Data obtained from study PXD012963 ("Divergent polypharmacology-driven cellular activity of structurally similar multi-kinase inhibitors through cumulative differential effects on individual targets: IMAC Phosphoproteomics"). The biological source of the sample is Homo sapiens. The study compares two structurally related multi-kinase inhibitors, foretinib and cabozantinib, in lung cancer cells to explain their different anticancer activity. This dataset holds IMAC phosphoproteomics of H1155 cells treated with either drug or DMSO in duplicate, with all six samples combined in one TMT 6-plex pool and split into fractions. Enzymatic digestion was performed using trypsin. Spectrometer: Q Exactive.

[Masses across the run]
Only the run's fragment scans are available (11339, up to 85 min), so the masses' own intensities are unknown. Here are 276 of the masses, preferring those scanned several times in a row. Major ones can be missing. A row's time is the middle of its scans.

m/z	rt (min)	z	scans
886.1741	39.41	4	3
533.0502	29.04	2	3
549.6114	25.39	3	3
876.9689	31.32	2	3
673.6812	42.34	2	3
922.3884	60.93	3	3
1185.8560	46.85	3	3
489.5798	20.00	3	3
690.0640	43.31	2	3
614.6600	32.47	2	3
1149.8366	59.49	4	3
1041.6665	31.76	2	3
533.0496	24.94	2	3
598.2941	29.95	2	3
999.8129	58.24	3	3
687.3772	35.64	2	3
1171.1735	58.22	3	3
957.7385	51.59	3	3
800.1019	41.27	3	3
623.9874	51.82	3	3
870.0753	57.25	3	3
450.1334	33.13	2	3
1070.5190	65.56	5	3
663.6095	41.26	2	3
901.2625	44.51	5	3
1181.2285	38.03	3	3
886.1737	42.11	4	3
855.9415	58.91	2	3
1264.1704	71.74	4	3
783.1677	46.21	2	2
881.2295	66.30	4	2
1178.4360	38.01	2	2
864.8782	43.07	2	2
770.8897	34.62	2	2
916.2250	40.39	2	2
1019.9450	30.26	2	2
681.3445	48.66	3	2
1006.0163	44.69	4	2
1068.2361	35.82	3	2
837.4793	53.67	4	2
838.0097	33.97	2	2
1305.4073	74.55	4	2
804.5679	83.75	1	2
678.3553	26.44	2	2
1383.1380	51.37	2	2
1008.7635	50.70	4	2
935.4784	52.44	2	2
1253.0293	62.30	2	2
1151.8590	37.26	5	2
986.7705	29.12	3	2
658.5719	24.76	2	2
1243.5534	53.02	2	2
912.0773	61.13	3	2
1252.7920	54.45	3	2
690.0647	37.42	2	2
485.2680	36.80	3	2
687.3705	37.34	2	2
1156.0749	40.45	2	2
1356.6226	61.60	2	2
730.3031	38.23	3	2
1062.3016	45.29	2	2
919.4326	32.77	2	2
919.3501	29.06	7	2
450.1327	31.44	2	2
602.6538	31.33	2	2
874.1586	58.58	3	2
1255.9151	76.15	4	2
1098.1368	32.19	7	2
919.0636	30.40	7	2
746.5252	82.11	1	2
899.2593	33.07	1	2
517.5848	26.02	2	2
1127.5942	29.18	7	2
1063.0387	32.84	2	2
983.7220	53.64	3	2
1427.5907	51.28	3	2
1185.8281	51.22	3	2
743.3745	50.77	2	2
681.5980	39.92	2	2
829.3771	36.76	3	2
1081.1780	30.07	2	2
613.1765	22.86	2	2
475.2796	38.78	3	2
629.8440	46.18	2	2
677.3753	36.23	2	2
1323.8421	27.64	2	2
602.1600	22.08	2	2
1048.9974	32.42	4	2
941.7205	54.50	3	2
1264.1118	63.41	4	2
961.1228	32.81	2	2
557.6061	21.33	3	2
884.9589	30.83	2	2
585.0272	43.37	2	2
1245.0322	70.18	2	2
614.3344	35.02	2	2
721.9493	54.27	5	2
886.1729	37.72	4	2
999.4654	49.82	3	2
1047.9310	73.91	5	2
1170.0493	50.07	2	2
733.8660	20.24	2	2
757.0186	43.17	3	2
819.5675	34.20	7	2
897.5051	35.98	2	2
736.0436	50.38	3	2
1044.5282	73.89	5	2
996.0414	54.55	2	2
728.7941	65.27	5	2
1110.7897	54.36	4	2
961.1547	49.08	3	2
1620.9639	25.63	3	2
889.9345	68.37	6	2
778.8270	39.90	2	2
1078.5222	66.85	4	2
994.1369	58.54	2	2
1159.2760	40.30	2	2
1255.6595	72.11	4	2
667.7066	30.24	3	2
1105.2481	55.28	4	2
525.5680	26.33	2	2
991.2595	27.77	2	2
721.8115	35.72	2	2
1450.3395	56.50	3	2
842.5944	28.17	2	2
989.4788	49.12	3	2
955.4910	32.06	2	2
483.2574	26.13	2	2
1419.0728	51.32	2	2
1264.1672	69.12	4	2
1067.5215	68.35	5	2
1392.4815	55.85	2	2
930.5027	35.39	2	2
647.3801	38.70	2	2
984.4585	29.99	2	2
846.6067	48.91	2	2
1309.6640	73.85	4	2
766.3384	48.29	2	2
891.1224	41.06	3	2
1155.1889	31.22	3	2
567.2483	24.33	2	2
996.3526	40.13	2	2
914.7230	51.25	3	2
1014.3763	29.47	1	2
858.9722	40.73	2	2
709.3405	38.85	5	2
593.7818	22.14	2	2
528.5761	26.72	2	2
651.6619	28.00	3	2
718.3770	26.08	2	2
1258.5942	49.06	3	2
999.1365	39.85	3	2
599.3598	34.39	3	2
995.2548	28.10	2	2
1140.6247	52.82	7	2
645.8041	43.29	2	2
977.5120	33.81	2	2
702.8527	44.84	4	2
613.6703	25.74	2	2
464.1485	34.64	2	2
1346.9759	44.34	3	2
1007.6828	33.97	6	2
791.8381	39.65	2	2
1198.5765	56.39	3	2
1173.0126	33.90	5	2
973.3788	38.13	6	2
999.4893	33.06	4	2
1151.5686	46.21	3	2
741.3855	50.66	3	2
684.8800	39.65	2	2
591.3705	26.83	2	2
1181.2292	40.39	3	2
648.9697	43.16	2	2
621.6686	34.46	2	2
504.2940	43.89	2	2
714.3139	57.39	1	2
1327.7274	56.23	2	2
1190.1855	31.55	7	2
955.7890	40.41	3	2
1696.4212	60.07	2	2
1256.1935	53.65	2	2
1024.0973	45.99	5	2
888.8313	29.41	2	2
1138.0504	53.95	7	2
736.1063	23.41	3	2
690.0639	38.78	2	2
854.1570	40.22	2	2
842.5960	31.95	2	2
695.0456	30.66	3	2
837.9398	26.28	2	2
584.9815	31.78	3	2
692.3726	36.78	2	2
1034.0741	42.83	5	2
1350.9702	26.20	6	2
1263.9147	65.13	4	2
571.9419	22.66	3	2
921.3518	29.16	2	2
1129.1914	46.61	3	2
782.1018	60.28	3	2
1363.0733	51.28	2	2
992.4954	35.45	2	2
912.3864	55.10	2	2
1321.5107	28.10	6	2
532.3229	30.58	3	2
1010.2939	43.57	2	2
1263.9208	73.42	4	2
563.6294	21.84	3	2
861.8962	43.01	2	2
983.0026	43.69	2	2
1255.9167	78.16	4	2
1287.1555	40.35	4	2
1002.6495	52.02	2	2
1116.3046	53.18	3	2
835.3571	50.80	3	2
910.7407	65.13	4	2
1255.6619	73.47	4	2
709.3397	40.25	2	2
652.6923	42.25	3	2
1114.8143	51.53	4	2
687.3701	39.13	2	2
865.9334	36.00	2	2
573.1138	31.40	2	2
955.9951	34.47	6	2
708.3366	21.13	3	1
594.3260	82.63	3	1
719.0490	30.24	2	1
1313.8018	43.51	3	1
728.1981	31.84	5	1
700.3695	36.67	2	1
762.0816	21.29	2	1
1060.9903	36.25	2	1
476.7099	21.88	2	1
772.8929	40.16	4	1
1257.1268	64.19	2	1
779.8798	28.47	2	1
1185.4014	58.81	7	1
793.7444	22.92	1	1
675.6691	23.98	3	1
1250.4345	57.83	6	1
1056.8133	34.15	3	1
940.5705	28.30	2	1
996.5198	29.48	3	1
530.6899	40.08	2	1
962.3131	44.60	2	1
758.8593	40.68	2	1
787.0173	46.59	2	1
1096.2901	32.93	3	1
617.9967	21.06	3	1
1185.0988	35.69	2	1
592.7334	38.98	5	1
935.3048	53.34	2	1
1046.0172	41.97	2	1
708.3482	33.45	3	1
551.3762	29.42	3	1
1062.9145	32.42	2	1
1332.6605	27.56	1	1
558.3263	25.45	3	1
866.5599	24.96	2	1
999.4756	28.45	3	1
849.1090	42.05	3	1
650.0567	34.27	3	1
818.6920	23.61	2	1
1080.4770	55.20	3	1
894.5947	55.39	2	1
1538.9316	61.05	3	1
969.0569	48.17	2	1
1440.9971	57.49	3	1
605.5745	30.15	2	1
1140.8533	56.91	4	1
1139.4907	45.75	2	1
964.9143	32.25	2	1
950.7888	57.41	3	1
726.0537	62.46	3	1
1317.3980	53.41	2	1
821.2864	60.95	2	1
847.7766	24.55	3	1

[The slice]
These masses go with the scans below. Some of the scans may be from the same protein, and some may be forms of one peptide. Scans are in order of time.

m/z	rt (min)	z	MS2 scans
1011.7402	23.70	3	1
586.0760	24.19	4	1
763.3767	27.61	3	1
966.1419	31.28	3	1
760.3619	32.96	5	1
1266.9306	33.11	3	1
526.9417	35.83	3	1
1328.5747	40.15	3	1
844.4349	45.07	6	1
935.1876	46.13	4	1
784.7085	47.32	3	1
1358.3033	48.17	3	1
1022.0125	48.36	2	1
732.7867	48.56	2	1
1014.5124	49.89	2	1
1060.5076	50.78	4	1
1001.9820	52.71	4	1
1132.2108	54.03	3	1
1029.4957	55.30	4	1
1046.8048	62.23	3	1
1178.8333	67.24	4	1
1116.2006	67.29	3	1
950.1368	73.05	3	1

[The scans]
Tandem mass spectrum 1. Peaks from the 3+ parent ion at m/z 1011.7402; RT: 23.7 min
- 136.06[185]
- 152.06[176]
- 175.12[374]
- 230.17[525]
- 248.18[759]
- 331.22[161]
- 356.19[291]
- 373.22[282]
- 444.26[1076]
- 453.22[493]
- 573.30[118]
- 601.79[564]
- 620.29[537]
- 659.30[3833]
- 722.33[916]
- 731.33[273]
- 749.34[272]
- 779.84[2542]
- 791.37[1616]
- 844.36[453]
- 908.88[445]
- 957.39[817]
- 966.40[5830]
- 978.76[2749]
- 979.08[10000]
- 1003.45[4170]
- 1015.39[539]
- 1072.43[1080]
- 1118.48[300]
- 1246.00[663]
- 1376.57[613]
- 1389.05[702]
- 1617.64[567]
Peak annotations: y1+ (175.12), whole tag (230.17), b1+ (331.22), y3-NH3+ (356.19), y3+ (373.22), y4+ (444.26), y5+ (573.30), y7+ (791.37), prec-H3PO4+++ (979.08), y9+ (1003.45), y10+ (1118.48), y12+ (1376.57), y15-H3PO4+ (1617.64)
Match: [+229.1629]-TC[+58.0055]EERPAEDGS[+79.9663]DEEDPDSMEAPTR
Confidence: highly likely, 90%
Source protein: WD repeat-containing protein 55 (WDR55, Q9H6Y2)

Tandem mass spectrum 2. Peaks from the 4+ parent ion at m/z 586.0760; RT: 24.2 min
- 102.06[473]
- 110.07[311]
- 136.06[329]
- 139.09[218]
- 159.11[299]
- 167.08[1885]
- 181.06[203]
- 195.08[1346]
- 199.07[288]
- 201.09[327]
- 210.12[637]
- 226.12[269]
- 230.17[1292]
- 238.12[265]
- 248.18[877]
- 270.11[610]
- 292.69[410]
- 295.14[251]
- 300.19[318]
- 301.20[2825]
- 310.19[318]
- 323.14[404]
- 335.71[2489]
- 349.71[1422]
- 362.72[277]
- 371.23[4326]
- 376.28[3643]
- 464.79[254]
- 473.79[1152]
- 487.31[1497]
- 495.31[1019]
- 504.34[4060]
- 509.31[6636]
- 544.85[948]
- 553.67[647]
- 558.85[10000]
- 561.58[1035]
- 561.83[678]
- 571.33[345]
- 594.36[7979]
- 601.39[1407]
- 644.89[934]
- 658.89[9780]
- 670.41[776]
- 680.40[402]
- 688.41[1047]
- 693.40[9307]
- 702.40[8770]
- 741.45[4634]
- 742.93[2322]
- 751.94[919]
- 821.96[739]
Peak annotations: imm E (102.06), internal AE (201.09), internal PQ (226.12), whole tag (230.17), y3-NH3++ (292.69), y3++ (301.20), y4-H3PO4++ (335.71), y5-H3PO4++ (371.23), y1+ (376.28), b5-H2O++ (464.79), b5++ (473.79), y2-NH3+ (487.31), y2+ (504.34), b6++ (509.31), b7++ (558.85), prec-H3PO4++++ (561.58), prec-H3PO4++++ iso1 (561.83), b8++ (594.36), y3+ (601.39), b9++ (658.89), y4-H3PO4+ (670.41), b10-H2O++ (693.40), b10++ (702.40), y5-H3PO4+ (741.45), b11-H2O++ (742.93), b11++ (751.94), b13-H3PO4++ (821.96)
Match: [+229.1629]-K[+229.1629]NGSTAVAESVAS[+79.9663]PQK[+229.1629]
Confidence: almost certain, 99%
Source protein: TP53-binding protein 1 (TP53BP1, Q12888)

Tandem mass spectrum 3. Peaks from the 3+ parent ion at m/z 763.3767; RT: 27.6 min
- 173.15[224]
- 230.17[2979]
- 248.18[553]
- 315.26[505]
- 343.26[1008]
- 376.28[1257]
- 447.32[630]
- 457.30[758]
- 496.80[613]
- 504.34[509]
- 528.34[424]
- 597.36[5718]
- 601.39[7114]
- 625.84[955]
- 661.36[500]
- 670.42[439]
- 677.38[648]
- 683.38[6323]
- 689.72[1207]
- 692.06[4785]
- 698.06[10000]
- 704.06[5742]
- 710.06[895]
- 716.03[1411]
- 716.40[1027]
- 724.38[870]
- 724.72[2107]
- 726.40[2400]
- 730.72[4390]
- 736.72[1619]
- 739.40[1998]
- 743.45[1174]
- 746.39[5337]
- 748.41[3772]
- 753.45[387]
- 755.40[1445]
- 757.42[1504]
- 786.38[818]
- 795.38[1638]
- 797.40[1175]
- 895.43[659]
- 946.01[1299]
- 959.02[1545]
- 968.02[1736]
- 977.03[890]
Peak annotations: whole tag (230.17), a1+ (315.26), b1+ (343.26), y1+ (376.28), y2+ (447.32), b2+ (457.30), b8-H3PO4++ (496.80), y3+ (504.34), b3+ (528.34), b4-H3PO4+ (597.36), y4+ (601.39), b10-H3PO4++ (625.84), b11-H3PO4++ (661.36), y5-H3PO4+ (670.42), prec-H3PO4+++ (730.72), y13-H3PO4++ (748.41), b13-H3PO4++ (795.38), y13++ (797.40)
Match: [+229.1629]-LNAS[+79.9663]PAAREEATS[+79.9663]PGAK[+229.1629]
Confidence: highly likely, 95%
Source protein: Transcription factor 20 (TCF20, Q9UGU0)

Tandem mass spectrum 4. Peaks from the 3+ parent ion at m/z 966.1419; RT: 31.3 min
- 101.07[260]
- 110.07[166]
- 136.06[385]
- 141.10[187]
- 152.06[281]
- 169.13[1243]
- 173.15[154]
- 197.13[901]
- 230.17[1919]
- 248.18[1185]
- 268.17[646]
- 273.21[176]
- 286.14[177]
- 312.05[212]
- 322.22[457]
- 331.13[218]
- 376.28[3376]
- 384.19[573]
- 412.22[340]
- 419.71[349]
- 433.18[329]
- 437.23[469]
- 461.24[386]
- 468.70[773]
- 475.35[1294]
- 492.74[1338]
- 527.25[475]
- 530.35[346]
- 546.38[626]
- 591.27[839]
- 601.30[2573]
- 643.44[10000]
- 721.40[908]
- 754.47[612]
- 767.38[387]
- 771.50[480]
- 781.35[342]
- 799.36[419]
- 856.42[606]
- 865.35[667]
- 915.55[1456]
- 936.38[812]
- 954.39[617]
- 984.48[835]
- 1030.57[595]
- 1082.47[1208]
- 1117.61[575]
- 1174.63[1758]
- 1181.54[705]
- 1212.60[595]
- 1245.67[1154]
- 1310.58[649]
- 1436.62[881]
Peak annotations: imm Q (101.07), internal PV-CO (169.13), internal PV (197.13), whole tag (230.17), internal PVA (268.17), a1+ (273.21), internal VEG (286.14), y4++ (322.22), internal AGSD (331.13), y1+ (376.28), internal PSAQ (384.19), internal PVAGS (412.22), y2+ (475.35), internal PVAGSD (527.25), y3+ (546.38), y4+ (643.44), y13++ (721.40), y5-NH3+ (754.47), y5+ (771.50), y7+ (915.55), y8+ (1030.57), y9+ (1117.61), y10+ (1174.63), y11+ (1245.67)
Match: [+229.1629]-AC[+58.0055]ASPSAQVEGS[+79.9663]PVAGSDGSQPAVK[+229.1629]
Confidence: about even, 45%
Next best: [+229.1629]-AC[+58.0055]AS[+79.9663]PSAQVEGSPVAGSDGSQPAVK[+229.1629] (less likely, 35%); [+229.1629]-AC[+58.0055]ASPS[+79.9663]AQVEGSPVAGSDGSQPAVK[+229.1629] (less likely, 10%)
Source protein: Leucine-rich repeat and WD repeat-containing protein 1 (LRWD1, Q9UFC0)

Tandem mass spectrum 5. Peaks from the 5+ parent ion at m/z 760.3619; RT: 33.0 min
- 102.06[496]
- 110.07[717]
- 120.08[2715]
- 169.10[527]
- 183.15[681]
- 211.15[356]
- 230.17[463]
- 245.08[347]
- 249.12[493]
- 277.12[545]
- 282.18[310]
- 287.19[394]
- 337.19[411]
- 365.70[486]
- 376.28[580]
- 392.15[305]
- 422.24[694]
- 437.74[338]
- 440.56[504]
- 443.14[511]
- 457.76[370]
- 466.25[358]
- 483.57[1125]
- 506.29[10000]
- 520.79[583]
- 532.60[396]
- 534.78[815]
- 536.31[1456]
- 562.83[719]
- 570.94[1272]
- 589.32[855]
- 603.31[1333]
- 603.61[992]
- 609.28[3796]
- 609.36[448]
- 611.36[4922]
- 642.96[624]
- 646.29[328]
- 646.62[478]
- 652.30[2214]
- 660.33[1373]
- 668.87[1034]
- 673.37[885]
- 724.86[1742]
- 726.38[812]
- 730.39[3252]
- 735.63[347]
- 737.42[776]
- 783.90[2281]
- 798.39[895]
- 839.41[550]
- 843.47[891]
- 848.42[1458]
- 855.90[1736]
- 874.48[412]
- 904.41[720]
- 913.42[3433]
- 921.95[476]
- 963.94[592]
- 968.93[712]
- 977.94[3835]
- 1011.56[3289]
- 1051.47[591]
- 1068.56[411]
Peak annotations: imm E (102.06), imm H (110.07), imm F (120.08), internal PA (169.10), internal PL-CO (183.15), internal PL (211.15), whole tag (230.17), internal DE (245.08), internal EF-CO (249.12), internal EF (277.12), internal LPA (282.18), b1+ (287.19), y1+ (376.28), internal EFD (392.15), b6++ (437.74), b10+++ (440.56), internal DDDP (443.14), b7++ (466.25), b11+++ (483.57), b12+++ (532.60), b8++ (534.78), b13+++ (570.94), b9++ (603.31), b14+++ (609.28), b4+ (609.36), b15+++ (652.30), b10++ (660.33), b11++ (724.86), b5+ (737.42), b12++ (798.39), b13++ (855.90), b6+ (874.48), b14-H2O++ (904.41), b14++ (913.42), b15-H2O++ (968.93), b15++ (977.94), b16++ (1051.47), b8+ (1068.56)
Match: [+229.1629]-GPPQQHGHHNEFDDEFEDDDPLPAIGHC[+58.0055]K[+229.1629]
Confidence: highly likely, 90%
Source protein: Formin-binding protein 1-like (FNBP1L, Q5T0N5)

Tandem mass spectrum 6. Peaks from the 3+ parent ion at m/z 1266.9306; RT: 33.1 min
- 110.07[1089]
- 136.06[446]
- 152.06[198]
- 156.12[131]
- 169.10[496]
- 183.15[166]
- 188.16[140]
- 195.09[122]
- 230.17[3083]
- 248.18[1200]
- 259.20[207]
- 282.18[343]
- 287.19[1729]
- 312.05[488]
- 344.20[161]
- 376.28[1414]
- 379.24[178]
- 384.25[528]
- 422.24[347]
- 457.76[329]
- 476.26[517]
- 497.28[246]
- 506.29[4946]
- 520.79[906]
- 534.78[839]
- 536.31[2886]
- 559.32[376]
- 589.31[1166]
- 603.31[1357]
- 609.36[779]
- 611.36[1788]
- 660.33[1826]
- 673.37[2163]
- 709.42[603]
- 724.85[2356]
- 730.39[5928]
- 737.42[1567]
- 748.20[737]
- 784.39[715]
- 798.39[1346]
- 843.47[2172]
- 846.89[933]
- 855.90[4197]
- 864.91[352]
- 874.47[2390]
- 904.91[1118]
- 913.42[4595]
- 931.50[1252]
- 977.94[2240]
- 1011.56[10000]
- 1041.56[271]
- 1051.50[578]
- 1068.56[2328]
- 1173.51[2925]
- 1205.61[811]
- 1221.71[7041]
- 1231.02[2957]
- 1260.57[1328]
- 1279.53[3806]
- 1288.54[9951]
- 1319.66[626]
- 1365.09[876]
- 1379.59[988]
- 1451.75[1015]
Peak annotations: imm H (110.07), internal PA (169.10), internal HG (195.09), whole tag (230.17), a1+ (259.20), internal LPA (282.18), b1+ (287.19), y1+ (376.28), internal PLPA (379.24), b2+ (384.25), internal PAIGH (476.26), b8++ (534.78), b9++ (603.31), b4+ (609.36), b10++ (660.33), b11++ (724.85), b5+ (737.42), y12++ (784.39), b12++ (798.39), b13-H2O++ (846.89), b13++ (855.90), b6+ (874.47), b14-NH3++ (904.91), b14++ (913.42), b7+ (931.50), b15++ (977.94), b8+ (1068.56), b18++ (1173.51), b9+ (1205.61), b19++ (1231.02), b20-H2O++ (1279.53), b20++ (1288.54), b10+ (1319.66)
Match: [+229.1629]-GPPQQHGHHNEFDDEFEDDDPLPAIGHC[+58.0055]K[+229.1629] picked at isotope +1
Confidence: highly likely, 90%
Source protein: Formin-binding protein 1-like (FNBP1L, Q5T0N5)

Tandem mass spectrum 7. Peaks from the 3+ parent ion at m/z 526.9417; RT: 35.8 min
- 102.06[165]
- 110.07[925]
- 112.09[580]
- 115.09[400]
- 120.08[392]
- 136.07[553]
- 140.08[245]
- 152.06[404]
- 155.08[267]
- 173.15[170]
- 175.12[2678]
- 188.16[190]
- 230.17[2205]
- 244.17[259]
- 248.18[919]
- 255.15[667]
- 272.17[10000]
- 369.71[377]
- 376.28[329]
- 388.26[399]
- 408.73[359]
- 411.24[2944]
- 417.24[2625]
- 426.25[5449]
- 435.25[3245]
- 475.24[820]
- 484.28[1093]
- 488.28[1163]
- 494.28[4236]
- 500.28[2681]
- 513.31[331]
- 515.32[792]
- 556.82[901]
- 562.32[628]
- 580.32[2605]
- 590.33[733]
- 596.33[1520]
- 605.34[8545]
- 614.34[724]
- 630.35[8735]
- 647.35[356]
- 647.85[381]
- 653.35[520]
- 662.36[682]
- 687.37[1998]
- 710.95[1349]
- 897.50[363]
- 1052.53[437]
Peak annotations: imm R-NH3 (112.09), internal GP (155.08), y1+ (175.12), whole tag (230.17), y2-NH3+ (255.15), y2+ (272.17), a1+ (388.26), y8-H3PO4++ (426.25), y8++ (475.24), prec-H3PO4+++ (494.28), b2+ (515.32), b8-NH3++ (562.32), b9-H3PO4++ (605.34), b3+ (630.35), b4+ (687.37)
Match: [+229.1629]-WVDGPLRSS[+79.9663]PR
Confidence: more likely than not, 80%
Source protein: Kinesin-like protein KIF26B (KIF26B, Q2KJY2), if the peptide is right

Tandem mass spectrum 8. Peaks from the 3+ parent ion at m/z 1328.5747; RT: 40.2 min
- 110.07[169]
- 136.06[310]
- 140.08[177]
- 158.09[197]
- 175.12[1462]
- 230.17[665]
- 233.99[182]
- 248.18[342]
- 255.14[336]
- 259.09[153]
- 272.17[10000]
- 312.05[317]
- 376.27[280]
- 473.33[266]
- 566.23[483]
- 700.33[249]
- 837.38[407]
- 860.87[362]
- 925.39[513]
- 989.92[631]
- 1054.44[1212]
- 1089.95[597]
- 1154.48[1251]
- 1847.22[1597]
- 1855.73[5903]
Peak annotations: imm H (110.07), y1-NH3+ (158.09), y1+ (175.12), whole tag (230.17), y2-NH3+ (255.14), internal EE (259.09), y2+ (272.17), y6+ (700.33), y7+ (837.38), b13++ (860.87), b14++ (925.39), b15++ (989.92), b16++ (1054.44), b17++ (1089.95), b18++ (1154.48), b30-NH3++ (1847.22), b30++ (1855.73)
Match: [+229.1629]-SSVMRENENGEEEEEEAEFGEEDLFHQQGDPR picked at isotope +2
Confidence: highly likely, 90%
Source protein: Lamin-B2 (LMNB2, Q03252)

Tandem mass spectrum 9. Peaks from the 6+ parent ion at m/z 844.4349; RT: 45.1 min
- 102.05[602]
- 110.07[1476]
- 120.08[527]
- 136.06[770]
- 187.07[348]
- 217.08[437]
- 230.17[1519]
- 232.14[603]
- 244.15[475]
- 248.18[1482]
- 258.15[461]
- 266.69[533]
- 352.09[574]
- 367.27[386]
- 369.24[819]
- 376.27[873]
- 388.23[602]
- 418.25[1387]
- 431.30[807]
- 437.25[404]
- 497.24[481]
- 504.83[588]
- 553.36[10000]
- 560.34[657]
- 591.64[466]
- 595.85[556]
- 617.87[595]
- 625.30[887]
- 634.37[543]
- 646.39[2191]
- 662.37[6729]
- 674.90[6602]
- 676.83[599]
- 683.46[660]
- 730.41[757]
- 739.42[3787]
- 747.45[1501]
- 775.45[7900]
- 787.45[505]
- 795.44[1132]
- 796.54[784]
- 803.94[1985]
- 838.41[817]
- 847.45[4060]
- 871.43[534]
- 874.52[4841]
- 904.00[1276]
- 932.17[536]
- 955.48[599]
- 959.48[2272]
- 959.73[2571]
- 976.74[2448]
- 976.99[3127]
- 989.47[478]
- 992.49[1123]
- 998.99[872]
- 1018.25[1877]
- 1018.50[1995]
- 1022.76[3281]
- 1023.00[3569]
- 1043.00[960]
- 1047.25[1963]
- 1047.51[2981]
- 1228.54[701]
Peak annotations: imm E (102.05), imm F (120.08), internal EG (187.07), internal DT (217.08), whole tag (230.17), internal PSS[+79.9663] (352.09), y2++ (367.27), y5+++ (369.24), y1+ (376.27), b2+ (418.25), y3++ (431.30), y4++ (504.83), y5++ (553.36), y6++ (617.87), a4+ (634.37), y7++ (646.39), b4+ (662.37), y8++ (674.90), y9-H2O++ (730.41), y9++ (739.42), a5+ (747.45), b5+ (775.45), y10++ (803.94), y11++ (847.45), b6+ (874.52), y12++ (904.00), y19+++ (932.17), b22+++ (989.47)
Match: [+229.1629]-STPFIVPSS[+79.9663]PTEQEGRQDK[+229.1629]PMDTSVLSEEGGEPFQK[+229.1629]K[+229.1629] picked at isotope +2
Confidence: more likely than not, 75%
Next best: [+229.1629]-STPFIVPS[+79.9663]SPTEQEGRQDK[+229.1629]PMDTSVLSEEGGEPFQK[+229.1629]K[+229.1629] picked at isotope +2 (less likely, 15%)
Source protein: TP53-binding protein 1 (TP53BP1, Q12888)

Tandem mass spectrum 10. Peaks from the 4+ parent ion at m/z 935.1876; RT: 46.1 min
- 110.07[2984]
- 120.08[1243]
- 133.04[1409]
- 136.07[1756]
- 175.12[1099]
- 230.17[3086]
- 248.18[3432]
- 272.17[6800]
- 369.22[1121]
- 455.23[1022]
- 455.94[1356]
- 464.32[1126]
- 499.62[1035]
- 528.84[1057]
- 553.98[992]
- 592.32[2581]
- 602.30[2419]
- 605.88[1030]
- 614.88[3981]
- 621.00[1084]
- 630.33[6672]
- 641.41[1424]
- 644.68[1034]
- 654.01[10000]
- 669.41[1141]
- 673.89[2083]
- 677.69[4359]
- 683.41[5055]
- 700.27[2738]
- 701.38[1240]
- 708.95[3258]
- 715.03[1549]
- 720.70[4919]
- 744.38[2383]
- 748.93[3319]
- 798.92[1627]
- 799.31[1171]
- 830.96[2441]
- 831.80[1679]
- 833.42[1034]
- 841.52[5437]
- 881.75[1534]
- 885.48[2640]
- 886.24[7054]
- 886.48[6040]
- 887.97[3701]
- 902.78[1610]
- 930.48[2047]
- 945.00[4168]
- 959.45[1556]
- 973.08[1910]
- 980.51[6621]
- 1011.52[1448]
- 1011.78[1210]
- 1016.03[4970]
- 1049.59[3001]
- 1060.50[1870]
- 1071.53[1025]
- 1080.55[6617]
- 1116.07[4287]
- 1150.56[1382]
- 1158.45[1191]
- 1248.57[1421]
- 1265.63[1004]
Peak annotations: imm H (110.07), imm F (120.08), y1+ (175.12), whole tag (230.17), y2+ (272.17), y4-H3PO4+ (455.23), b8+++ (455.94), b4++ (464.32), b9+++ (499.62), b5++ (528.84), b10+++ (553.98), b11+++ (592.32), y5-H3PO4+ (602.30), b7-H2O++ (605.88), b7++ (614.88), b12+++ (630.33), b13+++ (654.01), b14+++ (677.69), b8++ (683.41), y5+ (700.27), b15+++ (720.70), b16+++ (744.38), b9++ (748.93), b11++ (887.97), b12++ (945.00), y8-H3PO4+ (959.45), b13++ (980.51), b14++ (1016.03), y9-H3PO4+ (1060.50), b15++ (1080.55), b16++ (1116.07), y11-H3PO4+ (1248.57)
Match: [+229.1629]-K[+229.1629]NIIEATHMYDNAAEAC[+58.0055]STTEEVFNS[+79.9663]PR
Confidence: highly likely, 90%
Source protein: Rho GTPase-activating protein 35 (ARHGAP35, Q9NRY4)

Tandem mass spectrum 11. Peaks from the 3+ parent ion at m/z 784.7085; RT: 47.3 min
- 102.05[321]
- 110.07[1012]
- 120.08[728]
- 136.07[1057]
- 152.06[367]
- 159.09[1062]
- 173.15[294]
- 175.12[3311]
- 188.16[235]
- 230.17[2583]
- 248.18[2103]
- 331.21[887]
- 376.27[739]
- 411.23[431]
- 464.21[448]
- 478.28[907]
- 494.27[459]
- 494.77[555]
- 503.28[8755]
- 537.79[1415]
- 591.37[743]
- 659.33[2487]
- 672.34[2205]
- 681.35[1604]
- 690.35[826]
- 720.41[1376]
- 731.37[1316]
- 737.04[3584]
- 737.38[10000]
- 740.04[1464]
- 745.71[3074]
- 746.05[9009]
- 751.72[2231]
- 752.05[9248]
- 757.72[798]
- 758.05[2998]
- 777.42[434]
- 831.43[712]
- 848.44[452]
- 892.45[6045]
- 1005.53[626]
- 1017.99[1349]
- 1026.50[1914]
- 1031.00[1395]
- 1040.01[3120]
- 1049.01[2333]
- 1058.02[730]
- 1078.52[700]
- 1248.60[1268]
Peak annotations: imm E (102.05), imm F (120.08), imm W (159.09), y1+ (175.12), whole tag (230.17), b1+ (331.21), y5++ (411.23), y4+ (464.21), b2+ (478.28), y7-H2O++ (494.27), y7-NH3++ (494.77), y7++ (503.28), y8-H3PO4++ (537.79), b3+ (591.37), y10-H3PO4++ (681.35), b4+ (720.41), prec-H3PO4+++ (751.72), prec-H3PO4+++ iso1 (752.05), b5+ (777.42), internal PSK[+229.1629]SSD (831.43), b6+ (892.45), b15-H3PO4++ (1040.01), b7+ (1078.52), b9-H3PO4+ (1248.60)
Match: [+229.1629]-TFLEGDWTS[+79.9663]PSK[+229.1629]SSDR picked at isotope +1
Confidence: highly likely, 85%
Next best: [+229.1629]-TFLEGDWTSPS[+79.9663]K[+229.1629]SSDR picked at isotope +1 (less likely, 10%)
Source protein: Putative RNA-binding protein 15B (RBM15B, Q8NDT2)

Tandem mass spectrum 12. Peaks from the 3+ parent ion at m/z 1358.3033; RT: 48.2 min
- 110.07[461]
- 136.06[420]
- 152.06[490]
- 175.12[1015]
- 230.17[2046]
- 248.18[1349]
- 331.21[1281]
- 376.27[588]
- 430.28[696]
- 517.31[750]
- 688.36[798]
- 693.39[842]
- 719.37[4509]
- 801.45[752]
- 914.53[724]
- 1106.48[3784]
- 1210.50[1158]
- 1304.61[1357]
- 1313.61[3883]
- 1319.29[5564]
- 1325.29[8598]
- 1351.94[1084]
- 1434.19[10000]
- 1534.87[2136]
Peak annotations: imm H (110.07), y1+ (175.12), whole tag (230.17), b1+ (331.21), b2+ (430.28), b3+ (517.31), y6+ (688.36), b5+ (719.37), y7+ (801.45), y8+ (914.53), prec-H3PO4+++ (1325.29), prec-H2O+++ (1351.94), y27++ (1434.19), y14+ (1534.87)
Match: [+229.1629]-TVSSDGC[+58.0055]ST[+79.9663]PSREEGGC[+58.0055]SLASTPATTLHLLQLSGQR picked at isotope +1
Confidence: about even, 55%
Next best: [+229.1629]-TVSSDGC[+58.0055]S[+79.9663]TPSREEGGC[+58.0055]SLASTPATTLHLLQLSGQR picked at isotope +1 (less likely, 10%); [+229.1629]-TVSSDGC[+58.0055]STPSREEGGC[+58.0055]SLAST[+79.9663]PATTLHLLQLSGQR picked at isotope +1 (less likely, 10%)
Source protein: TP53-binding protein 1 (TP53BP1, Q12888), if the peptide is right

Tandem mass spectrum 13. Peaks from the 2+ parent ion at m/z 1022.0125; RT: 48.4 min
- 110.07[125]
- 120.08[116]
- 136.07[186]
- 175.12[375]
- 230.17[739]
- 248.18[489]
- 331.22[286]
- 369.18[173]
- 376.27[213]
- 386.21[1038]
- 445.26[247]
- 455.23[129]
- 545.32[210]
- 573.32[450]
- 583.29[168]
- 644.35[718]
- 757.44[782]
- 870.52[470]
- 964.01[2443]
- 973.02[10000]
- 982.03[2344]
Peak annotations: y1+ (175.12), whole tag (230.17), b1+ (331.22), y3-NH3+ (369.18), y3+ (386.21), b2+ (445.26), y4-H3PO4+ (455.23), a3+ (545.32), b3+ (573.32), y5-H3PO4+ (583.29), b4+ (644.35), b5+ (757.44), b6+ (870.52)
Match: [+229.1629]-TNQAILSQLYQS[+79.9663]PNR picked at isotope +1
Confidence: almost certain, 98%
Source protein: ELAV-like protein 2 (ELAVL2, Q12926)

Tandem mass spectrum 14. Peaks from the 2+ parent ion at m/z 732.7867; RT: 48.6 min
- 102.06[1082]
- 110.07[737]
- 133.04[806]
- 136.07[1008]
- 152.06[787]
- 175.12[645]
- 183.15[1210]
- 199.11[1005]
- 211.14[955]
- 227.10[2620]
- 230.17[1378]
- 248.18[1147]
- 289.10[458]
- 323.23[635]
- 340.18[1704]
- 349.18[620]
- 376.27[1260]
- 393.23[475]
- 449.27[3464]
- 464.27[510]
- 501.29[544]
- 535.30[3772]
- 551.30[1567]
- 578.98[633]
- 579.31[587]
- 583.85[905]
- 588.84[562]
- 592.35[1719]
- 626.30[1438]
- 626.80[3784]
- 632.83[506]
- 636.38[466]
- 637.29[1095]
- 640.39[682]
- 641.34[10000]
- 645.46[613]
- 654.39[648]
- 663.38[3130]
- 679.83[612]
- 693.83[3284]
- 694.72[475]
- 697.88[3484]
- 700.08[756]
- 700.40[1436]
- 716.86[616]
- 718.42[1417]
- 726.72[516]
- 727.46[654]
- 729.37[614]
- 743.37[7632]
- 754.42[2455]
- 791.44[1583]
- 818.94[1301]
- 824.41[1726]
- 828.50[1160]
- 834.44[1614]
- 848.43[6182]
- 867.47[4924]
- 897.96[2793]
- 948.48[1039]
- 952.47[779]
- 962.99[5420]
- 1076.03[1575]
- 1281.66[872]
Peak annotations: none
Match: not identified

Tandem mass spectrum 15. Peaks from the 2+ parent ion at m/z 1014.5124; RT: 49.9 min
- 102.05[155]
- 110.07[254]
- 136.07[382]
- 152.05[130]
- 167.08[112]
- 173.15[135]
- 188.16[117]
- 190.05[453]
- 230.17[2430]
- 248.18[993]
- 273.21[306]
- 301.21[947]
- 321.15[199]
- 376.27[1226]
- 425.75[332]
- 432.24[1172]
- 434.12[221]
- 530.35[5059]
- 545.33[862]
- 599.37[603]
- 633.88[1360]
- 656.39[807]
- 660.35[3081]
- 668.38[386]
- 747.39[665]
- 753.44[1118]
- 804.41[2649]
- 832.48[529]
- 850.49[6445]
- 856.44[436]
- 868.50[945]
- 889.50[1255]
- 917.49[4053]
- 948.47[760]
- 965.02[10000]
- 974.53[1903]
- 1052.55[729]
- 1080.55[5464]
Peak annotations: whole tag (230.17), a1+ (273.21), b1+ (301.21), y1+ (376.27), y7-H3PO4++ (425.75), b2+ (432.24), y3+ (530.35), b3+ (545.33), y4-H3PO4+ (599.37), y5-H3PO4+ (656.39), b4+ (660.35), b5+ (747.39), y6-H3PO4+ (753.44), b6+ (804.41), y7-H3PO4+ (850.49), a7+ (889.50), b7+ (917.49), y7+ (948.47), a8+ (1052.55), b8+ (1080.55)
Match: [+229.1629]-AMLDSGIYPPGS[+79.9663]PGK[+229.1629]
Confidence: almost certain, 99%
Source protein: SNARE-associated protein Snapin (SNAPIN, O95295)

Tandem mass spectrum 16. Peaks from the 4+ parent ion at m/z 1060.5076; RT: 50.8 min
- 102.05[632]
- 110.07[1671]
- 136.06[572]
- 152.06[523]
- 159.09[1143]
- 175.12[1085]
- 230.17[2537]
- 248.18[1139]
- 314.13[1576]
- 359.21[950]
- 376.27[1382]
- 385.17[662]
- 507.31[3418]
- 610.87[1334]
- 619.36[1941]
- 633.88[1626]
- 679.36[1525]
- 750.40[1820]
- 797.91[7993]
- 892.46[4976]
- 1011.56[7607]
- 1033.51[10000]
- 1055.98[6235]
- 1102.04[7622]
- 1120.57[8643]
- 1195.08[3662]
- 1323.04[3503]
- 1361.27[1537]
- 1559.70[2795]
Peak annotations: imm E (102.05), imm H (110.07), imm W (159.09), whole tag (230.17), internal PTD (314.13), b1+ (359.21), y1+ (376.27), internal PTDA (385.17), y2+ (507.31), y7++ (610.87), b3+ (619.36), y4+ (679.36), y5+ (750.40), b6+ (892.46), b8+ (1120.57)
Match: [+229.1629]-EFITGDVEPTDAESEWHSENEEEEK[+229.1629]LAGDMK[+229.1629]
Confidence: highly likely, 90%
Source protein: Nucleosome assembly protein 1-like 4 (NAP1L4, Q99733)

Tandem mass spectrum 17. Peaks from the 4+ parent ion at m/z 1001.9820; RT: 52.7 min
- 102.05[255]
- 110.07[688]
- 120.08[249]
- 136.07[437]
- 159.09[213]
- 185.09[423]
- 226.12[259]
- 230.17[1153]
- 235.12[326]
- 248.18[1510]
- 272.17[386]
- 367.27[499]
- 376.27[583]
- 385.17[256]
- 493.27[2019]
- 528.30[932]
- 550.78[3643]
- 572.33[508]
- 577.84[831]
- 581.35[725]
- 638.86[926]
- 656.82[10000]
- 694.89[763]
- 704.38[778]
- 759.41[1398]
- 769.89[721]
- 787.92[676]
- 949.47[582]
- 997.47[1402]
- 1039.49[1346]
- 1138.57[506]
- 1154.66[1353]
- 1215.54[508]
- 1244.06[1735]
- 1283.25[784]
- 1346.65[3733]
Peak annotations: imm E (102.05), imm H (110.07), imm W (159.09), internal SP (185.09), whole tag (230.17), internal PH (235.12), y2+ (272.17), y9++ (493.27), b7++ (528.30), y10++ (550.78), b8++ (577.84), y12++ (656.82), b10++ (694.89), b11++ (759.41), b12++ (787.92), prec-H2O++++ (997.47), b8+ (1154.66)
Match: [+229.1629]-ALDRLQEVPHEGPMC[+58.0055]DLLWSDPDDRGGWGISPR
Confidence: highly likely, 90%
Source protein: Serine/threonine-protein phosphatase 2A catalytic subunit beta isoform (PPP2CB, P62714) (or a close relative)

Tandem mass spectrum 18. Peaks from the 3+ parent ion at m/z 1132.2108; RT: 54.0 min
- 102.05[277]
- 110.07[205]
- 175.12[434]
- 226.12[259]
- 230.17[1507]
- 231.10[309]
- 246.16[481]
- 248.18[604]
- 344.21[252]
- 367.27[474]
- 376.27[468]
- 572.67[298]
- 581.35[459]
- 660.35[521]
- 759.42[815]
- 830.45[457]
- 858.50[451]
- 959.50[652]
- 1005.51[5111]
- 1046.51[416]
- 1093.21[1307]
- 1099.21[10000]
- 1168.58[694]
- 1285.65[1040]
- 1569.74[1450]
Peak annotations: imm E (102.05), y1+ (175.12), internal PQ (226.12), whole tag (230.17), y2+ (246.16), b1+ (344.21), b5+ (660.35), b6+ (759.42), b7+ (830.45), b8+ (959.50), b9+ (1046.51), prec-H3PO4+++ (1099.21), b12-H3PO4+ (1285.65)
Match: [+229.1629]-NGSTAVAESVAS[+79.9663]PQK[+229.1629]TMSVLSC[+58.0055]IC[+58.0055]EAR picked at isotope +1
Confidence: about even, 60%
Next best: [+229.1629]-NGSTAVAESVASPQK[+229.1629]TMSVLS[+79.9663]C[+58.0055]IC[+58.0055]EAR picked at isotope +1 (less likely, 10%); [+229.1629]-NGSTAVAESVASPQK[+229.1629]TMS[+79.9663]VLSC[+58.0055]IC[+58.0055]EAR picked at isotope +1 (less likely, 10%)
Source protein: TP53-binding protein 1 (TP53BP1, Q12888), if the peptide is right

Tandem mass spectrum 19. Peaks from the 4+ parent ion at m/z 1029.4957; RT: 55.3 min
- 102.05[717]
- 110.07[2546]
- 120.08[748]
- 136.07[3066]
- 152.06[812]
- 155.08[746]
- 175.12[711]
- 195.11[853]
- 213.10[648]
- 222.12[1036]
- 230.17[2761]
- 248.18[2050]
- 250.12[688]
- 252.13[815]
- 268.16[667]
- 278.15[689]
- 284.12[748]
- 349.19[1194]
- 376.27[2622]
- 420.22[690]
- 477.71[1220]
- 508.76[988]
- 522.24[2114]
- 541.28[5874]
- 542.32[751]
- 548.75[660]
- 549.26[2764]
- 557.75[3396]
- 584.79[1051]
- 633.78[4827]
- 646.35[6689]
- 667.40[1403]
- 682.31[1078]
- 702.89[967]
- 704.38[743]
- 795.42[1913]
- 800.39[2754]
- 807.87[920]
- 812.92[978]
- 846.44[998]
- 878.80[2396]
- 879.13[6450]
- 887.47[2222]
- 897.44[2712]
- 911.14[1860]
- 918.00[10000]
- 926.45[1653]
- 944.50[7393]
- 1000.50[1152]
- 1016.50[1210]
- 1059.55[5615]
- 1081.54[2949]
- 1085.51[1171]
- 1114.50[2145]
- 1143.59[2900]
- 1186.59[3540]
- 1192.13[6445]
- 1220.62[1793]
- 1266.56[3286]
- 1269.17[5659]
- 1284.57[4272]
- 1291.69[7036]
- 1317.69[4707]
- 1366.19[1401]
Peak annotations: imm H (110.07), internal PG (155.08), internal PP (195.11), whole tag (230.17), internal PPG (252.13), internal PLG (268.16), internal PAD (284.12), internal PPPG (349.19), y1+ (376.27), internal PGPPA (420.22), b7-H2O++ (477.71), b9-H3PO4++ (508.76), b8++ (522.24), y7++ (541.28), b3-H3PO4+ (542.32), b9-H2O++ (548.75), internal PPAPAD (549.26), b9++ (557.75), y9++ (646.35), y3+ (667.40), y10++ (702.89), y12++ (812.92), y22+++ (846.44), y23+++ (878.80), y23+++ iso1 (879.13), y5+ (887.47), y24+++ (911.14), y14++ (918.00), y6+ (944.50), y26+++ (1000.50), b9-H3PO4+ (1016.50), y17++ (1059.55), y7+ (1081.54), b9+ (1114.50), y19++ (1143.59), y20++ (1192.13), y21++ (1220.62), y22++ (1269.17), b11-H3PO4+ (1284.57), y9+ (1291.69), y23++ (1317.69), y24++ (1366.19)
Match: [+229.1629]-RSS[+79.9663]SSSAAAST[+79.9663]PPPGPPAPADPLGYLPLHGGYQYK[+229.1629] picked at isotope +2
Confidence: less likely, 15%
Next best: [+229.1629]-RSSSS[+79.9663]SAAAST[+79.9663]PPPGPPAPADPLGYLPLHGGYQYK[+229.1629] picked at isotope +2 (less likely, 15%); [+229.1629]-RS[+79.9663]SSSSAAAST[+79.9663]PPPGPPAPADPLGYLPLHGGYQYK[+229.1629] picked at isotope +2 (less likely, 10%); [+229.1629]-RSSSSS[+79.9663]AAAST[+79.9663]PPPGPPAPADPLGYLPLHGGYQYK[+229.1629] picked at isotope +2 (less likely, 10%)
Source protein: Putative RNA-binding protein 15B (RBM15B, Q8NDT2), if the peptide is right

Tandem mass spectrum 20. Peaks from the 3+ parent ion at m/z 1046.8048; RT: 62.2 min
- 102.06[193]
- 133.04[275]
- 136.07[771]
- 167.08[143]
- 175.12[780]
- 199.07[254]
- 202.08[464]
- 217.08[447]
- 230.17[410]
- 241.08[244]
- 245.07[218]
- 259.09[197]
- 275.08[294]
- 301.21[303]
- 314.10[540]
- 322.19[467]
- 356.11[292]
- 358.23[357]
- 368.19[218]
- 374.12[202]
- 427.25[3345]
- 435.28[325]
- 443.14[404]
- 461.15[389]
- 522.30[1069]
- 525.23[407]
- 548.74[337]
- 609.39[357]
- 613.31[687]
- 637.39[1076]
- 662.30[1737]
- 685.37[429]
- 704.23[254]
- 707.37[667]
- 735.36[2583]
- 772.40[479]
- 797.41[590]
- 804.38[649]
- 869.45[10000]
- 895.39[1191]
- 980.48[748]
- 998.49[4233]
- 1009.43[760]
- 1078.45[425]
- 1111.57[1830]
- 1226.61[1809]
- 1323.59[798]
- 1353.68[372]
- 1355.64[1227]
Peak annotations: imm E (102.06), imm Y (136.07), y1+ (175.12), internal SE-H2O (199.07), internal NS (202.08), internal SE (217.08), whole tag (230.17), internal EE-H2O (241.08), internal EE (259.09), b1+ (301.21), y2+ (322.19), internal EED-H2O (356.11), b2+ (358.23), internal EED (374.12), b3-H3PO4+ (427.25), internal DSEE (461.15), y4+ (522.30), b3+ (525.23), b5-H3PO4+ (637.39), y5+ (685.37), a5+ (707.37), b5+ (735.36), y6+ (772.40), y7+ (869.45), y8-H2O+ (980.48), y8+ (998.49), y9+ (1111.57), y10+ (1226.61), y11+ (1355.64)
Match: [+229.1629]-AGS[+79.9663]PLC[+58.0055]NSNLQDSEEDIEPSYSLFR
Confidence: highly likely, 90%
Source protein: Rho GTPase-activating protein 35 (ARHGAP35, Q9NRY4)

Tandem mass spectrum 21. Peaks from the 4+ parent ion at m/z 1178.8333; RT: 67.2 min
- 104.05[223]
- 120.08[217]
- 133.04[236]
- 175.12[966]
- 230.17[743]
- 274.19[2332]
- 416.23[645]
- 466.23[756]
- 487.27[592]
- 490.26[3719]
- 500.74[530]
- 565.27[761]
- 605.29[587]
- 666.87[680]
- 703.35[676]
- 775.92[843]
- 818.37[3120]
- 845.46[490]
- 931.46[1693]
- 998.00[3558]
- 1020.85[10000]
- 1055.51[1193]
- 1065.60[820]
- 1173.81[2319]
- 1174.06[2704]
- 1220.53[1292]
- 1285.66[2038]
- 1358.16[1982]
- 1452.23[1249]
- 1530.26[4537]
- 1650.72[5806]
Peak annotations: imm M (104.05), imm F (120.08), y1+ (175.12), whole tag (230.17), y2+ (274.19), b2+ (416.23), b3+ (487.27), y4+ (490.26), y5+ (605.29), y10++ (666.87), b5+ (703.35), y12++ (775.92), b6+ (818.37), b7+ (931.46), y16++ (998.00), y17++ (1055.51), prec-H2O++++ (1173.81), prec-NH3++++ (1174.06)
Match: [+229.1629]-GEASEDLC[+58.0055]EMALDPELLLLRDDGEEEFAGAK[+229.1629]LEDSEVR picked at isotope +2
Confidence: highly likely, 90%
Source protein: Cell cycle and apoptosis regulator protein 2 (CCAR2, Q8N163)

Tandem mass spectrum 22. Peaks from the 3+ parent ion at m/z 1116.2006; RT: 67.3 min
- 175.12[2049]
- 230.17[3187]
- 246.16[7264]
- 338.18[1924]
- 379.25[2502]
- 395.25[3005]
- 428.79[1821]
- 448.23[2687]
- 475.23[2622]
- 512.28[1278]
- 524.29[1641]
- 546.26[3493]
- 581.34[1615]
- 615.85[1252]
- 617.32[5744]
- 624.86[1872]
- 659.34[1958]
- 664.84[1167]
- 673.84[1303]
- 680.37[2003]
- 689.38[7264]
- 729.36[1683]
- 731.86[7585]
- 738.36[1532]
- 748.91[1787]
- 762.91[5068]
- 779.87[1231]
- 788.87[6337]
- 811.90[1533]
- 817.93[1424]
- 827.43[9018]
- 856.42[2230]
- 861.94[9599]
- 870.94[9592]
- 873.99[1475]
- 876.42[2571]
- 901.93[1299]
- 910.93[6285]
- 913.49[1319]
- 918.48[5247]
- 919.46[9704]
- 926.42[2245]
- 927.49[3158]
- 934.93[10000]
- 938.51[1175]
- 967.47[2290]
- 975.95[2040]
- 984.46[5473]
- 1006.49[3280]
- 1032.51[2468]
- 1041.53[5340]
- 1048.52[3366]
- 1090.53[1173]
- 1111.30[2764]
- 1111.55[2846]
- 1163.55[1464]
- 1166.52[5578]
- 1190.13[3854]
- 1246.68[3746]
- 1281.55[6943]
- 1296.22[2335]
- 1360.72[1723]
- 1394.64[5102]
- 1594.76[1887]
Peak annotations: y1+ (175.12), whole tag (230.17), y2+ (246.16), b3-H3PO4++ (379.25), b4-H3PO4++ (428.79), y5+ (475.23), b5-H2O++ (512.28), y6+ (546.26), b7-H3PO4++ (581.34), b8-H3PO4++ (624.86), y7+ (659.34), b8-H2O++ (664.84), b8++ (673.84), b9-H3PO4++ (689.38), b9-H2O++ (729.36), b9++ (738.36), b10-H3PO4++ (762.91), b10++ (811.90), b11-H3PO4++ (827.43), b12-H3PO4++ (870.94), b11++ (876.42), b12-H2O++ (910.93), y9+ (919.46), b13-H3PO4++ (927.49), b13-H2O++ (967.47), y10+ (1006.49), b15++ (1090.53)
Match: [+229.1629]-TK[+229.1629]S[+79.9663]VSSMSEFESLLDC[+58.0055]SPYLAGGDAR
Confidence: about even, 45%
Next best: [+229.1629]-T[+79.9663]K[+229.1629]SVSSMSEFESLLDC[+58.0055]SPYLAGGDAR (about even, 40%)
Source protein: Microtubule cross-linking factor 2 (MTCL2, O94964)

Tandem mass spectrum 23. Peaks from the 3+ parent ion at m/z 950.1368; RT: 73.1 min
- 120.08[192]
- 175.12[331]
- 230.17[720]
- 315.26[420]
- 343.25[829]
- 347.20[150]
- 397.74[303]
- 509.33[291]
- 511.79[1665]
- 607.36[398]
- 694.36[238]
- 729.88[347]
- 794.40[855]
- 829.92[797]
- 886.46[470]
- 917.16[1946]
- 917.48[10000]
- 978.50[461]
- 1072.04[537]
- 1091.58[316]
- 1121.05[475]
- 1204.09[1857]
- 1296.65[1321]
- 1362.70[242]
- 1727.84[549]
Peak annotations: imm F (120.08), y1+ (175.12), whole tag (230.17), a1+ (315.26), b1+ (343.25), y3+ (347.20), b5-H3PO4++ (397.74), b3-H3PO4+ (509.33), b7-H3PO4++ (511.79), y5+ (607.36), b10-H3PO4++ (694.36), b11-H3PO4++ (729.88), b12-H3PO4++ (794.40), b13-H3PO4++ (829.92), b14-H3PO4++ (886.46), y8+ (978.50), b17-H3PO4++ (1072.04), y9+ (1091.58), y19++ (1121.05), y21-H3PO4++ (1204.09), y12+ (1362.70), y15+ (1727.84)
Match: [+229.1629]-LPS[+79.9663]ERLDFSMAEALNQEFLATR picked at isotope +1
Confidence: almost certain, 99%
Source protein: Peripherin (PRPH, P41219)

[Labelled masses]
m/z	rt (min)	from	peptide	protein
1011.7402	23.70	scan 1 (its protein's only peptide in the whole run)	[+229.1629]-TC[+58.0055]EERPAEDGS[+79.9663]DEEDPDSMEAPTR	WDR55 (rests on one peptide)
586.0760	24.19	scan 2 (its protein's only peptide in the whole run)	[+229.1629]-K[+229.1629]NGSTAVAESVAS[+79.9663]PQK[+229.1629]	TP53BP1 (rests on one peptide)
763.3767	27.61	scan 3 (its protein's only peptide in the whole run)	[+229.1629]-LNAS[+79.9663]PAAREEATS[+79.9663]PGAK[+229.1629]	TCF20 (rests on one peptide)
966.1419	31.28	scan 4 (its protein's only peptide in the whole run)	[+229.1629]-AC[+58.0055]ASPSAQVEGS[+79.9663]PVAGSDGSQPAVK[+229.1629] (site uncertain)	LRWD1 (rests on one peptide)
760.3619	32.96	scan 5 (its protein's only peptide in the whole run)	[+229.1629]-GPPQQHGHHNEFDDEFEDDDPLPAIGHC[+58.0055]K[+229.1629]	FNBP1L (rests on one peptide)
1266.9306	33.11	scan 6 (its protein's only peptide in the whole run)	[+229.1629]-GPPQQHGHHNEFDDEFEDDDPLPAIGHC[+58.0055]K[+229.1629] picked at isotope +1	FNBP1L (rests on one peptide)
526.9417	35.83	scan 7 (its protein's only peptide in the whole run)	[+229.1629]-WVDGPLRSS[+79.9663]PR (uncertain)	KIF26B, if the peptide is right (rests on one peptide)
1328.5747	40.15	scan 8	[+229.1629]-SSVMRENENGEEEEEEAEFGEEDLFHQQGDPR picked at isotope +2	LMNB2
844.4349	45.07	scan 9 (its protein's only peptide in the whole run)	[+229.1629]-STPFIVPSS[+79.9663]PTEQEGRQDK[+229.1629]PMDTSVLSEEGGEPFQK[+229.1629]K[+229.1629] picked at isotope +2 (site uncertain)	TP53BP1 (rests on one peptide)
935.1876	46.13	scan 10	[+229.1629]-K[+229.1629]NIIEATHMYDNAAEAC[+58.0055]STTEEVFNS[+79.9663]PR	ARHGAP35
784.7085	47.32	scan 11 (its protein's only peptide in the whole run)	[+229.1629]-TFLEGDWTS[+79.9663]PSK[+229.1629]SSDR picked at isotope +1 (site uncertain)	RBM15B (rests on one peptide)
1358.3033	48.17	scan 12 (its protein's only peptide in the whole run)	[+229.1629]-TVSSDGC[+58.0055]ST[+79.9663]PSREEGGC[+58.0055]SLASTPATTLHLLQLSGQR picked at isotope +1 (uncertain)	TP53BP1, if the peptide is right (rests on one peptide)
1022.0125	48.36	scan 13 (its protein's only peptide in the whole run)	[+229.1629]-TNQAILSQLYQS[+79.9663]PNR picked at isotope +1	ELAVL2 (rests on one peptide)
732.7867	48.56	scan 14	not assigned	-
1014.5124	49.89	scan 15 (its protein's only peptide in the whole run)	[+229.1629]-AMLDSGIYPPGS[+79.9663]PGK[+229.1629]	SNAPIN (rests on one peptide)
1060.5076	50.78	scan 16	[+229.1629]-EFITGDVEPTDAESEWHSENEEEEK[+229.1629]LAGDMK[+229.1629]	NAP1L4
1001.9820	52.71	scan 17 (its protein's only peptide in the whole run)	[+229.1629]-ALDRLQEVPHEGPMC[+58.0055]DLLWSDPDDRGGWGISPR	PPP2CB (or a close relative) (rests on one peptide)
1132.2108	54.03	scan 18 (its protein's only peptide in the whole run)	[+229.1629]-NGSTAVAESVAS[+79.9663]PQK[+229.1629]TMSVLSC[+58.0055]IC[+58.0055]EAR picked at isotope +1 (uncertain)	TP53BP1, if the peptide is right (rests on one peptide)
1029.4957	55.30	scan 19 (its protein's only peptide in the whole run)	[+229.1629]-RSS[+79.9663]SSSAAAST[+79.9663]PPPGPPAPADPLGYLPLHGGYQYK[+229.1629] picked at isotope +2 (only a guess)	RBM15B, if the peptide is right (rests on one peptide)
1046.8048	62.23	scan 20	[+229.1629]-AGS[+79.9663]PLC[+58.0055]NSNLQDSEEDIEPSYSLFR	ARHGAP35
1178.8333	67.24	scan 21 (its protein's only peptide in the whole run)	[+229.1629]-GEASEDLC[+58.0055]EMALDPELLLLRDDGEEEFAGAK[+229.1629]LEDSEVR picked at isotope +2	CCAR2 (rests on one peptide)
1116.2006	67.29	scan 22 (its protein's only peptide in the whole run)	[+229.1629]-TK[+229.1629]S[+79.9663]VSSMSEFESLLDC[+58.0055]SPYLAGGDAR (site uncertain)	MTCL2 (rests on one peptide)
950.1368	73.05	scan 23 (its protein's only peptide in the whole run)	[+229.1629]-LPS[+79.9663]ERLDFSMAEALNQEFLATR picked at isotope +1	PRPH (rests on one peptide)

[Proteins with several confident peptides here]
- Scans 2 and 9: 2 peptides of TP53-binding protein 1 (TP53BP1, Q12888). These scans cover residues 372-408 and 1016-1031 of its 1972 residues. Scans 12 and 18 may belong here too.
- Scans 10 and 20: 2 peptides of Rho GTPase-activating protein 35 (ARHGAP35, Q9NRY4). These scans cover residues 945-997 of its 1499 residues.